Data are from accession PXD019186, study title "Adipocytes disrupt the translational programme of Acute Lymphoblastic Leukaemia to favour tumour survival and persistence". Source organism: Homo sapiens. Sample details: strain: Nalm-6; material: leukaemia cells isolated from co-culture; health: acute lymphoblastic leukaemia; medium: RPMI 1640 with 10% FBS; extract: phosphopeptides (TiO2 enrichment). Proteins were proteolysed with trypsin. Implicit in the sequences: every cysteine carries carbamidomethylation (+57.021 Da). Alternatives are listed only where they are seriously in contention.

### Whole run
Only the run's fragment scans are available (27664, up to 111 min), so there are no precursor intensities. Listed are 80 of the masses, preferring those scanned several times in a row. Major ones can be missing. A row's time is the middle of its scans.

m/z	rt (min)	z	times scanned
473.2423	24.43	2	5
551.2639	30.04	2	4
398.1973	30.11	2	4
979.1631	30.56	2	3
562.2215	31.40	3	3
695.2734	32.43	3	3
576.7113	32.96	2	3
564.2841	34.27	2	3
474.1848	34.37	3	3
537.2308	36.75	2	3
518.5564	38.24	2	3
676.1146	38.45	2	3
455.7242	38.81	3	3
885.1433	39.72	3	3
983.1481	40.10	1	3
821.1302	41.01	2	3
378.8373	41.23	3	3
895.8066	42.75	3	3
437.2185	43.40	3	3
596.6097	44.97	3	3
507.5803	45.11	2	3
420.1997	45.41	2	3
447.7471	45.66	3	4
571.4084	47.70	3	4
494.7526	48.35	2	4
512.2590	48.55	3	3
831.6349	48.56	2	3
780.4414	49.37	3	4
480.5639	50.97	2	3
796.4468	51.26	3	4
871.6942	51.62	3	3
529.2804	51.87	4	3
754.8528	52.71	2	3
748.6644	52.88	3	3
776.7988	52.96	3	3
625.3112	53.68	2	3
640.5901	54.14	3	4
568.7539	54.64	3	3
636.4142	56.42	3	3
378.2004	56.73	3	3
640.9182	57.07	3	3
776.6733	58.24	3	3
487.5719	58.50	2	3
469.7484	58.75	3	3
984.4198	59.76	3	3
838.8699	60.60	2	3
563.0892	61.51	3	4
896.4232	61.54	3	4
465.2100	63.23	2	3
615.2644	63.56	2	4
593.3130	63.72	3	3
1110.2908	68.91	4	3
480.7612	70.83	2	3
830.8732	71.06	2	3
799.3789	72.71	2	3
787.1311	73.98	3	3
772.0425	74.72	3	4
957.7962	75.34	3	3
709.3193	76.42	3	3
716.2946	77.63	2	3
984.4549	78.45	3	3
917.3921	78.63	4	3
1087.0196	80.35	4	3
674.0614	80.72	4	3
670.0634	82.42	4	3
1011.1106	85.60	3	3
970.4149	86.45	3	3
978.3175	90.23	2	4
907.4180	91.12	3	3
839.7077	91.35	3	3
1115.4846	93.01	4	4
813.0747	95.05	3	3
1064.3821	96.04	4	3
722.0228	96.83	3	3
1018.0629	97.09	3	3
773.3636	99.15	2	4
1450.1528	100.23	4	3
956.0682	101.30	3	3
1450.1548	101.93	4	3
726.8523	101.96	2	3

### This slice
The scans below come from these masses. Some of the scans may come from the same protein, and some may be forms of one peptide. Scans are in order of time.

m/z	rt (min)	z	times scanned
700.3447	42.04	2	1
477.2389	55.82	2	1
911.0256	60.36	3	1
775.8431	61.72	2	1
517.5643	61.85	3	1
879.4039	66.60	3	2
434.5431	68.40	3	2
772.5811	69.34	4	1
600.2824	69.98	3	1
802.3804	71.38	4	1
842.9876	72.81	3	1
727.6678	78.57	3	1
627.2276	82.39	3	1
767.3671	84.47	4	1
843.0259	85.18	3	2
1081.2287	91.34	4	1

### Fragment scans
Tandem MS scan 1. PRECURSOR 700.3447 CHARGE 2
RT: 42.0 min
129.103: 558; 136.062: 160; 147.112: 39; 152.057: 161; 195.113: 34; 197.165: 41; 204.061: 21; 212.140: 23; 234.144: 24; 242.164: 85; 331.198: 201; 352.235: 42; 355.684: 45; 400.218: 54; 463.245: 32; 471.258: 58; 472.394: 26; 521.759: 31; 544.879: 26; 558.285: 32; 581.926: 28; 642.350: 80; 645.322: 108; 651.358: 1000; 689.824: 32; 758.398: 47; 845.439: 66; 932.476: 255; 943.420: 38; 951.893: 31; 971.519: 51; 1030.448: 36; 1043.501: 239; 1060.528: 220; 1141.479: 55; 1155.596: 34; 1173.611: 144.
Best match: KIQSSLSSAS[Phospho]PSK (prob. 98%)
Source protein: ORC ubiquitin ligase 1 (OBI1, Q5W0B1)
Annotated peaks: 129.103 is y1-18 | 147.112 is y1 | 234.144 is y2 | 331.198 is y3 | 352.235 is b3-18 | 400.218 is y4-98 | 471.258 is y5-98 | 558.285 is y6-98 | 645.322 is y7-98 | 651.358 is parent-98^2 | 758.398 is y8-98 | 845.439 is y9-98 | 932.476 is y10-98 | 943.420 is y9 | 971.519 is b10-98 | 1030.448 is y10 | 1060.528 is y11-98 | 1141.479 is y11-17 | 1155.596 is b12-98 | 1173.611 is y12-98

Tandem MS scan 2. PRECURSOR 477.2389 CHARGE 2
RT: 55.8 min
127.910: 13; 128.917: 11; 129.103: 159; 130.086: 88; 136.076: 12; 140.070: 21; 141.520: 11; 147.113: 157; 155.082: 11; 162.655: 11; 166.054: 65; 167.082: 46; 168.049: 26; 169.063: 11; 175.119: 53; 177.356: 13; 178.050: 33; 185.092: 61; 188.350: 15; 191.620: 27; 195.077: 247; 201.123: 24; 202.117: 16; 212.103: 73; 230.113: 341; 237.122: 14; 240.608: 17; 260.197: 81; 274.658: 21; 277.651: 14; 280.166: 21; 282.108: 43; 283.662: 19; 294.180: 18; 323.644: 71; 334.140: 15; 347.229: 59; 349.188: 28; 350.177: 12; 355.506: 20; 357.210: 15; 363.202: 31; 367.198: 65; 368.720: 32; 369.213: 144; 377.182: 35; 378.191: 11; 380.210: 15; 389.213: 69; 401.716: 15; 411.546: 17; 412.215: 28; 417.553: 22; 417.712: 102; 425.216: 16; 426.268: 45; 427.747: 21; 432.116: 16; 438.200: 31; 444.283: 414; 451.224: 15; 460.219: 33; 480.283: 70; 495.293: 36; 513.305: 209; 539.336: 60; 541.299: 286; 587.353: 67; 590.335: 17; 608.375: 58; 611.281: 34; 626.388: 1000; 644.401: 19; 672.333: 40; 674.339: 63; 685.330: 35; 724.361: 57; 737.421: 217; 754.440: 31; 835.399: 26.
Best match: TQLS[Phospho]PSIK (prob. 99%)
Source protein: Biorientation of chromosomes in cell division protein 1-like 1 (BOD1L1, Q8NFC6)
Annotated peaks: 129.103 is y1-18 | 130.086 is y1-17 | 147.113 is y1 | 167.082 is int(PS-18) | 185.092 is int(PS) | 201.123 is int(SI) | 202.117 is a2 | 212.103 is b2-18 | 230.113 is b2 | 260.197 is y2 | 347.229 is y3 | 412.215 is b4-98 | 417.712 is y7-18^2 | 426.268 is y4-18 | 444.283 is y4 | 513.305 is y5-98 | 611.281 is y5 | 626.388 is y6-98 | 724.361 is y6 | 754.440 is y7-98 | 835.399 is y7-17

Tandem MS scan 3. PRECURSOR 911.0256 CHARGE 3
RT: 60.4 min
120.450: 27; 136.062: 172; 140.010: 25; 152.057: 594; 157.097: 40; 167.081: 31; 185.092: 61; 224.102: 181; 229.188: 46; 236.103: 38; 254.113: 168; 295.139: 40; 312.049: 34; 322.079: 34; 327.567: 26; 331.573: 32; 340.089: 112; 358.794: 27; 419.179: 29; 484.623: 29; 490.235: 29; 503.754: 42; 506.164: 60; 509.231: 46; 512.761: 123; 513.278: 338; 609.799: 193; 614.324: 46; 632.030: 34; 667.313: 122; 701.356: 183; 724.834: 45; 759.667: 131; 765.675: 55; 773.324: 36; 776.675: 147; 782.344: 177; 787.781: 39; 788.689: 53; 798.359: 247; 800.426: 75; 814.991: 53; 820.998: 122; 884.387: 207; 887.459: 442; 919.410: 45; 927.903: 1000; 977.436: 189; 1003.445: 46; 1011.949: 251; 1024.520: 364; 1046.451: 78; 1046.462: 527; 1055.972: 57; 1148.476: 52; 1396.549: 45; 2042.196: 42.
Best match: ATS[Phospho]PSSS[Phospho]VSGDFDDGHHSVSTPGPSR (prob. 60%) or ATS[Phospho]PS[Phospho]SSVSGDFDDGHHSVSTPGPSR (prob. 15%) or AT[Phospho]SPSSS[Phospho]VSGDFDDGHHSVSTPGPSR (prob. 10%)
Source protein: Protein polybromo-1 (PBRM1, Q86U86)
Annotated peaks under the best match: 157.097 is int(PS-28) | 167.081 is int(PS-18) | 185.092 is int(PS) | 322.079 is b3-18 | 340.089 is b3 | 419.179 is int(GHHS) | 503.754 is y10-18^2 | 506.164 is b5-18 | 512.761 is y10^2 | 513.278 is y5 | 609.799 is y12^2 | 614.324 is y6 | 667.313 is y13^2 | 701.356 is y7 | 724.834 is y14^2 | 798.359 is y15^2 | 800.426 is y8 | 884.387 is y17^2 | 887.459 is y9 | 927.903 is y18^2 | 977.436 is y19^2 | 1011.949 is y20-98^2 | 1024.520 is y10

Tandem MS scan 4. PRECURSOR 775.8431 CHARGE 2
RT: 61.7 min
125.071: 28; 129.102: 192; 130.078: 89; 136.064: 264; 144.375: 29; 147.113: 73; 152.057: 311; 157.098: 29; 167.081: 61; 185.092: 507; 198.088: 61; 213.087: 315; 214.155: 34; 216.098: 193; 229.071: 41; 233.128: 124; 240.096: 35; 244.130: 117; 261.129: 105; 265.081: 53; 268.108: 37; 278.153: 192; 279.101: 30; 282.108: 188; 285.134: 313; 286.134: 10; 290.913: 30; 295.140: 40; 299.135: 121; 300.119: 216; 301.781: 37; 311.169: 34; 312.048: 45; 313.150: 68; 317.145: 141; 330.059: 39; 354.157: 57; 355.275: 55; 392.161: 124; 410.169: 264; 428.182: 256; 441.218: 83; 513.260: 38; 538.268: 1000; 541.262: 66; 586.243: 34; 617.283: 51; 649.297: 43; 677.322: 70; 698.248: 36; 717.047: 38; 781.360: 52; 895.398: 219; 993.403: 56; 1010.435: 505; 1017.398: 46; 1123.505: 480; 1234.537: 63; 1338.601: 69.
Best match: DPSQIDNNEPYMK (prob. 99%)
Source protein: Eukaryotic translation initiation factor 3 subunit I (EIF3I, Q13347)
Annotated peaks: 129.102 is y1-18 | 147.113 is y1 | 185.092 is a2 | 198.088 is int(SQ-18) | 213.087 is b2 | 216.098 is int(SQ) | 261.129 is y2-17 | 278.153 is y2 | 282.108 is b3-18 | 295.140 is int(PSQ-18) | 300.119 is b3 | 313.150 is int(PSQ) | 392.161 is int(PYM) | 410.169 is b4-18 | 428.182 is b4 | 441.218 is y3 | 538.268 is y4 | 541.262 is b5 | 617.283 is y10-18^2 | 649.297 is y5-18 | 781.360 is y6 | 895.398 is y7 | 993.403 is y8-17 | 1010.435 is y8 | 1123.505 is y9 | 1234.537 is y10-17 | 1338.601 is y11

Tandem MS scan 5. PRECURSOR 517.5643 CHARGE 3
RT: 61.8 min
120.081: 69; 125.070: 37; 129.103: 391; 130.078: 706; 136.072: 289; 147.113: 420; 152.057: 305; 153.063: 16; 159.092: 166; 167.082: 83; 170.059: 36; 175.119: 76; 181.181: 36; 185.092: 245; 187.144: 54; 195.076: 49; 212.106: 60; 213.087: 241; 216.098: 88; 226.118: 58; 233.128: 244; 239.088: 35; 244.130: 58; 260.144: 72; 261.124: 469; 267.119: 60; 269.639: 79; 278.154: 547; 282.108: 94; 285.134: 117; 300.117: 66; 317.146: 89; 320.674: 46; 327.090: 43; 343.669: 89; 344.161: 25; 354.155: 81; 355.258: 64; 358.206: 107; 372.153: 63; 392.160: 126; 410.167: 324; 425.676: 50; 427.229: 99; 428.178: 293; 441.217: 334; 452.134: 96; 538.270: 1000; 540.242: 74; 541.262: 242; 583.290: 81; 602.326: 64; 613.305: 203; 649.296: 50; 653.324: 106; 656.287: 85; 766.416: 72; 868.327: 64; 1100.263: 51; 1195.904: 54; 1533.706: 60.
The same neutral mass as scan 4, at another charge and at about the same time. Recurring here: scan 4's b2, b3, b4, b5, y1, y2, y3 and y4.
Best match: DPSQIDNNEPYMK (prob. 99%)
Source protein: Eukaryotic translation initiation factor 3 subunit I (EIF3I, Q13347)
Annotated peaks: 129.103 is y1-18 | 147.113 is y1 | 185.092 is a2 | 195.076 is b2-18 | 213.087 is b2 | 216.098 is int(SQ) | 260.144 is y2-18 | 261.124 is y2-17 | 269.639 is y4^2 | 278.154 is y2 | 282.108 is b3-18 | 300.117 is b3 | 410.167 is b4-18 | 428.178 is b4 | 441.217 is y3 | 538.270 is y4 | 541.262 is b5 | 649.296 is y5-18 | 656.287 is b6

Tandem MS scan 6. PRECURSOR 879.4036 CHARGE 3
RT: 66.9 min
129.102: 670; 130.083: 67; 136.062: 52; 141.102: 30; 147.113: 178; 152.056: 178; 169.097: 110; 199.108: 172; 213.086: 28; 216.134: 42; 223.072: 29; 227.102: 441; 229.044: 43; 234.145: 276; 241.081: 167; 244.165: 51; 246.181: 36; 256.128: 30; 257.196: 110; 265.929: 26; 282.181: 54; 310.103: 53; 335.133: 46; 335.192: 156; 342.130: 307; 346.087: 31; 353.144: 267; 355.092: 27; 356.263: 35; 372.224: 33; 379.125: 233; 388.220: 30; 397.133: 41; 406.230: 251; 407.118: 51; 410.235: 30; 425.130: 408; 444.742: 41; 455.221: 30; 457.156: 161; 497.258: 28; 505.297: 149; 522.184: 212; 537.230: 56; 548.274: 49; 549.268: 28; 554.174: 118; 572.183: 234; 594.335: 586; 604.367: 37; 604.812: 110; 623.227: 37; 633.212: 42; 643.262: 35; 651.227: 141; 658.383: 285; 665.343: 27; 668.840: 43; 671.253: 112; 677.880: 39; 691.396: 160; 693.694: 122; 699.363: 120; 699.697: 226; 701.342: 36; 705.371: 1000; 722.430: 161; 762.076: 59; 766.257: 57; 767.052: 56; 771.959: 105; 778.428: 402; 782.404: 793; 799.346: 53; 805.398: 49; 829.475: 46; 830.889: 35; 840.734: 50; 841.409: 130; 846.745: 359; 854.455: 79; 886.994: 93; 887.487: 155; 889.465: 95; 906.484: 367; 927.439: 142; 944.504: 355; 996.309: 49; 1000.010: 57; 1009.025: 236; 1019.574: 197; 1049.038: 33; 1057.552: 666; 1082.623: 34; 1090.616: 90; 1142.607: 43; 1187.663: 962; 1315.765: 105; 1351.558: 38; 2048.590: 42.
Best match: [Gln->pyro-Glu]-QES[Phospho]DPEDDDVKKPALQSSVVATSK (prob. 99%)
Source protein: Pinin (PNN, Q9H307)
Annotated peaks: 129.102 is y1-18 | 141.102 is int(PA-28) | 147.113 is y1 | 169.097 is int(PA) | 199.108 is int(PE-28) | 213.086 is a2 | 216.134 is y2-18 | 223.072 is b2-18 | 227.102 is int(PE) | 234.145 is y2 | 241.081 is b2 | 257.196 is int(KK) | 282.181 is int(PAL) | 310.103 is b3-98 | 335.192 is y3 | 342.130 is int(DPE) | 346.087 is int(DDD) | 356.263 is int(VKK) | 388.220 is y4-18 | 406.230 is y4 | 425.130 is b4-98 | 444.742 is y9-18^2 | 457.156 is int(DPED) | 505.297 is y5 | 522.184 is b5-98 | 572.183 is int(PEDDD) | 594.335 is y12^2 | 604.367 is y6 | 651.227 is b6-98 | 658.383 is y13^2 | 671.253 is int(PEDDDV) | 691.396 is y7 | 722.430 is y14^2 | 766.257 is b7-98 | 771.959 is y15^2 | 778.428 is y8 | 829.475 is y16^2 | 846.745 is parent-98^3 | 886.994 is y17^2 | 889.465 is y9-17 | 906.484 is y9 | 944.504 is y18^2 | 996.309 is b9-98 | 1000.010 is y19-18^2 | 1009.025 is y19^2 | 1019.574 is y10 | 1049.038 is y20-17^2 | 1057.552 is y20^2 | 1090.616 is y11 | 1187.663 is y12 | 1315.765 is y13 | 1351.558 is b12-98

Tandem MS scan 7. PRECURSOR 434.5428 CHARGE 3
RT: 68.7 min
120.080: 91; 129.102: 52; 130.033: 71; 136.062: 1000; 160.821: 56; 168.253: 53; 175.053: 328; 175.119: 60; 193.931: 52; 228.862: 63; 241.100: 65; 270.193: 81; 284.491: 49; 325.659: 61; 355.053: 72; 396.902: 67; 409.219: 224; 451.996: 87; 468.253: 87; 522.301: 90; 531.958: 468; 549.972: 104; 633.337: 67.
Best match: no reliable match

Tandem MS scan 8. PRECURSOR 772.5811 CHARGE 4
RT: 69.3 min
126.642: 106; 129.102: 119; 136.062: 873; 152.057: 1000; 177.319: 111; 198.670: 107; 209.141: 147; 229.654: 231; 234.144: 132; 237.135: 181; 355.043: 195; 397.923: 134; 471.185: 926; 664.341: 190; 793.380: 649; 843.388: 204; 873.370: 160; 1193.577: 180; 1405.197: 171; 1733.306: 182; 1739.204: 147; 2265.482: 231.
Best match: HVIADQEVMETNRVES[Phospho]VEPS[Phospho]ENEASK (prob. 40%) or HVIADQEVMET[Phospho]NRVESVEPS[Phospho]ENEASK (prob. 15%)
Source protein: Pinin (PNN, Q9H307), if the peptide is right
Annotated peaks under the best match: 129.102 is y1-18 | 209.141 is a2 | 234.144 is y2 | 237.135 is b2 | 471.185 is y8^2 | 664.341 is b6 | 793.380 is b7 | 843.388 is y8-98

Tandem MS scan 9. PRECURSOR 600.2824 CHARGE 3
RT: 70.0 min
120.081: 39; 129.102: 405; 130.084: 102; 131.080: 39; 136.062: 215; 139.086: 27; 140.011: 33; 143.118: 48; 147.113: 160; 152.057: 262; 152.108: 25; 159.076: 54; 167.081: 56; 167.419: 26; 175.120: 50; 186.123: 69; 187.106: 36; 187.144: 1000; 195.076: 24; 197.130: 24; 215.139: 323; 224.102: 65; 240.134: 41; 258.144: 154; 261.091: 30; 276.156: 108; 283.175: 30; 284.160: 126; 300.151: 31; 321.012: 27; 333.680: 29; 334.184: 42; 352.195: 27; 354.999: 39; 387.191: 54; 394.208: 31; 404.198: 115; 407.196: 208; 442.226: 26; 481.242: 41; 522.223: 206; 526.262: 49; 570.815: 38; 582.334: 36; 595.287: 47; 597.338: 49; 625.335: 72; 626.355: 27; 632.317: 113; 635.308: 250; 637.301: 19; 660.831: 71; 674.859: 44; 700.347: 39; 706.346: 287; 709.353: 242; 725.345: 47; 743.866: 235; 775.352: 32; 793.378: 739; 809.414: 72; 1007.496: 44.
Best match: TLS[Phospho]PGKENVSALDMEK (prob. 99%)
Source protein: Pinin (PNN, Q9H307)
Annotated peaks: 129.102 is y1-18 | 130.084 is y1-17 | 131.080 is int(SA-28) | 147.113 is y1 | 159.076 is int(SA) | 186.123 is int(GK) | 187.106 is int(VS) | 187.144 is a2 | 197.130 is b2-18 | 215.139 is b2 | 258.144 is y2-18 | 261.091 is int(ME) | 276.156 is y2 | 283.175 is int(PGK) | 284.160 is b3-98 | 387.191 is int(SALD) | 407.196 is y3 | 522.223 is y4 | 526.262 is int(PGKEN) | 625.335 is int(PGKENV) | 632.317 is y11^2 | 635.308 is y5 | 660.831 is y12^2 | 700.347 is y13-18^2 | 706.346 is y6 | 709.353 is y13^2 | 743.866 is y14-98^2 | 793.378 is y7 | 809.414 is b8-98

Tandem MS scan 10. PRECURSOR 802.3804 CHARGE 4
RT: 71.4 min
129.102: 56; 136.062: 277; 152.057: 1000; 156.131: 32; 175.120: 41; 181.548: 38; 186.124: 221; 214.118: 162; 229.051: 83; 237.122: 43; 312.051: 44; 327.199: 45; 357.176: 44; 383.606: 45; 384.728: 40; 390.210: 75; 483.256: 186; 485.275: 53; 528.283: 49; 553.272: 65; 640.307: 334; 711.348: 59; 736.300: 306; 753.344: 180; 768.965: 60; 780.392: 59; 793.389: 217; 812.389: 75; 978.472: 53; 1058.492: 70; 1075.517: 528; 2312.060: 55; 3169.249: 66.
Best match: NVLLNSLQKEDKS[Phospho]PETGTAGGSSTASYSAGR selected as M+1 (prob. 35%) or NVLLNS[Phospho]LQKEDKSPETGTAGGSSTASYSAGR selected as M+1 (prob. 20%) or NVLLNSLQKEDKSPETGTAGGSS[Phospho]TASYSAGR selected as M+1 (prob. 10%) or NVLLNSLQKEDKSPETGTAGGS[Phospho]STASYSAGR selected as M+1 (prob. 10%)
Source protein: Biorientation of chromosomes in cell division protein 1-like 1 (BOD1L1, Q8NFC6), if the peptide is right
Annotated peaks under the best match: 175.120 is y1 | 186.124 is a2 | 214.118 is b2 | 327.199 is b3 | 390.210 is y4 | 553.272 is y5 | 640.307 is y6 | 711.348 is y7 | 812.389 is y8

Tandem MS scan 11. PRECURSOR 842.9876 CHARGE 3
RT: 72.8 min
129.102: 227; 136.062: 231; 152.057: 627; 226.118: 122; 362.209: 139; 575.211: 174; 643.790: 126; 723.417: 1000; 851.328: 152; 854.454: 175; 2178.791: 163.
Best match: KNES[Phospho]S[Phospho]DEIS[Phospho]DAEQMPQHTLK (prob. 50%)
Source protein: Chromodomain-helicase-DNA-binding protein 9 (CHD9, Q3L8U1), if the peptide is right
Annotated peaks: 129.102 is y1-18 | 226.118 is b2-17 | 362.209 is y6^2 | 723.417 is y6 | 854.454 is y7

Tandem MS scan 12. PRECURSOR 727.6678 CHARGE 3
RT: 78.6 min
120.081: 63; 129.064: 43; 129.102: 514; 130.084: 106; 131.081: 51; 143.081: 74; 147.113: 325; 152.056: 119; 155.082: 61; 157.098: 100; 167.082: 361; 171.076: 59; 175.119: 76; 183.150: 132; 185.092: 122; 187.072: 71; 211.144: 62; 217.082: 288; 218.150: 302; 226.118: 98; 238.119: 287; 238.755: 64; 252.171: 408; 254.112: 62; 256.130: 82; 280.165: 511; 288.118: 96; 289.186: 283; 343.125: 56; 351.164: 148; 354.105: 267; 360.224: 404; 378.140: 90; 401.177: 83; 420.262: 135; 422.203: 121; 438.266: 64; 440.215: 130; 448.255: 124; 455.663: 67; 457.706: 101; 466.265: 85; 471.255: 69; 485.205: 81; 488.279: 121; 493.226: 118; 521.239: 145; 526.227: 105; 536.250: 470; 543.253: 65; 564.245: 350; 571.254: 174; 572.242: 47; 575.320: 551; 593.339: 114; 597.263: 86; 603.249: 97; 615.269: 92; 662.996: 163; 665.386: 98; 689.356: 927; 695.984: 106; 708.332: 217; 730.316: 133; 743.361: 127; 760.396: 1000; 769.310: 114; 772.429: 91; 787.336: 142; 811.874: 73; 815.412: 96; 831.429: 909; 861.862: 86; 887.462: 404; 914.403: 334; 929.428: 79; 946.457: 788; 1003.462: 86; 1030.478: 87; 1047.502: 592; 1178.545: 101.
Best match: VSS[Phospho]PLPSPSAMTDAANSQAAAK (prob. 75%) or VS[Phospho]SPLPSPSAMTDAANSQAAAK (prob. 20%)
Source protein: Transcriptional repressor p66-beta (GATAD2B, Q8WXI9)
Annotated peaks under the best match: 129.102 is y1-18 | 130.084 is y1-17 | 143.081 is int(AA) | 147.113 is y1 | 157.098 is int(PS-28) | 167.082 is int(PS-18) | 183.150 is int(PL-28) | 185.092 is int(PS) | 187.072 is int(DA) | 211.144 is int(PL) | 217.082 is int(TD) | 218.150 is y2 | 256.130 is b3-98 | 288.118 is int(TDA) | 289.186 is y3 | 354.105 is b3 | 360.224 is y4 | 378.140 is int(S[Phospho]PL) | 401.177 is int(ANSQ) | 440.215 is int(PSPSA) | 466.265 is b5-98 | 471.255 is y5-17 | 488.279 is y5 | 536.250 is a5 | 564.245 is b5 | 571.254 is int(PSPSAM) | 575.320 is y6 | 689.356 is y7 | 708.332 is y15-18^2 | 730.316 is b7-18 | 743.361 is y8-17 | 760.396 is y8 | 831.429 is y9 | 914.403 is b9-18 | 929.428 is y10-17 | 946.457 is y10 | 1030.478 is y11-17 | 1047.502 is y11 | 1178.545 is y12

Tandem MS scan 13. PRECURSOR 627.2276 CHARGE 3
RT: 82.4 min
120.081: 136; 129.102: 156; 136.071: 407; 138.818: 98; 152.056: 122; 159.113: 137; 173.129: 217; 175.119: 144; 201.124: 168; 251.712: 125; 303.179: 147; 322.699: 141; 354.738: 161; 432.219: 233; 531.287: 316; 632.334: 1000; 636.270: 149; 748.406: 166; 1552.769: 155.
Best match: YYS[Phospho]DS[Phospho]DDELTVEQR (prob. 35%) or YY[Phospho]S[Phospho]DSDDELTVEQR (prob. 15%) or YY[Phospho]SDS[Phospho]DDELTVEQR (prob. 10%) or Y[Phospho]YSDS[Phospho]DDELTVEQR (prob. 10%)
Source protein: Biorientation of chromosomes in cell division protein 1-like 1 (BOD1L1, Q8NFC6), if the peptide is right
Annotated peaks under the best match: 173.129 is int(TV-28) | 175.119 is y1 | 201.124 is int(TV) | 303.179 is y2 | 432.219 is y3 | 531.287 is y4 | 632.334 is y5 | 636.270 is y10^2

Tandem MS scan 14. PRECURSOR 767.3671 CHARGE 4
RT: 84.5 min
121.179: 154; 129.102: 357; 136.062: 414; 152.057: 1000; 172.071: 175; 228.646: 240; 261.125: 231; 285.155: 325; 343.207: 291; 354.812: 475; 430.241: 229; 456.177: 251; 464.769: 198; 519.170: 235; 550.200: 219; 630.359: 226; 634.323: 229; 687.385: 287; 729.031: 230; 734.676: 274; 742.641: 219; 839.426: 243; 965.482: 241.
Best match: KTS[Phospho]EDQAAILPGKLELCSDDQGSLSPAR (prob. 45%) or KT[Phospho]SEDQAAILPGKLELCSDDQGSLSPAR (prob. 15%)
Source protein: Nuclear factor of activated T-cells, cytoplasmic 3 (NFATC3, Q12968), if the peptide is right
Annotated peaks under the best match: 343.207 is y3 | 430.241 is y4 | 456.177 is b8^2 | 630.359 is y6 | 687.385 is y7 | 965.482 is y18^2

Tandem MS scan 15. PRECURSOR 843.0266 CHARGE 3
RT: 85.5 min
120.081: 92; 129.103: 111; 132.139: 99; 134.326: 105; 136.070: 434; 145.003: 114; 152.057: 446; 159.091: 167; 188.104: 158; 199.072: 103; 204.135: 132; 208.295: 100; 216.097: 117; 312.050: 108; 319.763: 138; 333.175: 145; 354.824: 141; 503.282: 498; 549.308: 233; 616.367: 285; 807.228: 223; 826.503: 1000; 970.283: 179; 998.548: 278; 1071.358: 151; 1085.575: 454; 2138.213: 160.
Best match: HGS[Phospho]GADSDYENTQSGDPLLGLEGK (prob. 55%) or HGSGADS[Phospho]DYENTQSGDPLLGLEGK (prob. 35%)
Source protein: ARF GTPase-activating protein GIT1 (GIT1, Q9Y2X7)
Annotated peaks under the best match: 129.103 is y1-18 | 188.104 is int(NT-28) | 204.135 is y2 | 216.097 is int(NT) | 333.175 is y3 | 503.282 is y5 | 616.367 is y6 | 807.228 is b8 | 826.503 is y8 | 970.283 is b9 | 998.548 is y10 | 1085.575 is y11

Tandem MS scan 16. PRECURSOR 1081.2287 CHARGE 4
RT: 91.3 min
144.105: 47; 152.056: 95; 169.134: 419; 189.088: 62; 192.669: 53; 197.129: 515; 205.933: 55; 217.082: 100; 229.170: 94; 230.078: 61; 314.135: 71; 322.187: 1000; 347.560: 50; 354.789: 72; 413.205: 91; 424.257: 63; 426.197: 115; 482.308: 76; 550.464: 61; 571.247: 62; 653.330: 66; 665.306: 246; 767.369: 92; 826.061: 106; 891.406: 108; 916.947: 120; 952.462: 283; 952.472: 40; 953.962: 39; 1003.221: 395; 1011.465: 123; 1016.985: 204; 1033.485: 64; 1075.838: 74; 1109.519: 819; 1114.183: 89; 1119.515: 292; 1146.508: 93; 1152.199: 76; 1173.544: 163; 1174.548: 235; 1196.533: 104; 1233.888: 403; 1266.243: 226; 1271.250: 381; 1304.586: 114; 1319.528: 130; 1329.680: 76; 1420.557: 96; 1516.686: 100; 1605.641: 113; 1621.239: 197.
Best match: SEPVINNDNPLES[Phospho]NDEKEGQEATCSRPQIVPEPMDFR (prob. 90%)
Source protein: Nuclear autoantigen Sp-100 (SP100, P23497)
Annotated peaks: 189.088 is a2 | 217.082 is b2 | 314.135 is b3 | 322.187 is y2 | 413.205 is b4 | 424.257 is int(PVIN) | 653.330 is int(PVINND) | 665.306 is y5 | 891.406 is y7 | 916.947 is y15^2 | 952.462 is y16^2 | 1016.985 is y17^2 | 1109.519 is y19^2 | 1196.533 is b22-98^2 | 1621.239 is y28-98^2

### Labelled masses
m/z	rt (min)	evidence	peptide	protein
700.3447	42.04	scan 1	KIQSSLSSAS[Phospho]PSK	OBI1
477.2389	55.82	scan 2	TQLS[Phospho]PSIK	BOD1L1
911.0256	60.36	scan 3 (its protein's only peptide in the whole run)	ATS[Phospho]PSSS[Phospho]VSGDFDDGHHSVSTPGPSR (site uncertain)	PBRM1 (rests on one peptide)
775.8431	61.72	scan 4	DPSQIDNNEPYMK	EIF3I
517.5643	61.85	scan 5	DPSQIDNNEPYMK	EIF3I
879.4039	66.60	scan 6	[Gln->pyro-Glu]-QES[Phospho]DPEDDDVKKPALQSSVVATSK	PNN
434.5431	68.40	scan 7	unknown	-
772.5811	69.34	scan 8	HVIADQEVMETNRVES[Phospho]VEPS[Phospho]ENEASK (only a guess)	PNN, if the peptide is right
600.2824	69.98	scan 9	TLS[Phospho]PGKENVSALDMEK	PNN
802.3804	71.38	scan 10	NVLLNSLQKEDKS[Phospho]PETGTAGGSSTASYSAGR selected as M+1 (only a guess)	BOD1L1, if the peptide is right
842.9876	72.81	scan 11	KNES[Phospho]S[Phospho]DEIS[Phospho]DAEQMPQHTLK (uncertain)	CHD9, if the peptide is right
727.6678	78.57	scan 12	VSS[Phospho]PLPSPSAMTDAANSQAAAK (site uncertain)	GATAD2B
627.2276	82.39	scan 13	YYS[Phospho]DS[Phospho]DDELTVEQR (only a guess)	BOD1L1, if the peptide is right
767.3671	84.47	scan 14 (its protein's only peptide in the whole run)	KTS[Phospho]EDQAAILPGKLELCSDDQGSLSPAR (only a guess)	NFATC3, if the peptide is right (rests on one peptide)
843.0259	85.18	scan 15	HGS[Phospho]GADSDYENTQSGDPLLGLEGK (site uncertain)	GIT1
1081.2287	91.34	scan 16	SEPVINNDNPLES[Phospho]NDEKEGQEATCSRPQIVPEPMDFR	SP100

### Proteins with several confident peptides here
- Scans 6 and 9: 2 peptides of Pinin (PNN, Q9H307). These scans cover residues 98-121 and 441-456 of its 717 residues. Scan 8 may belong here too.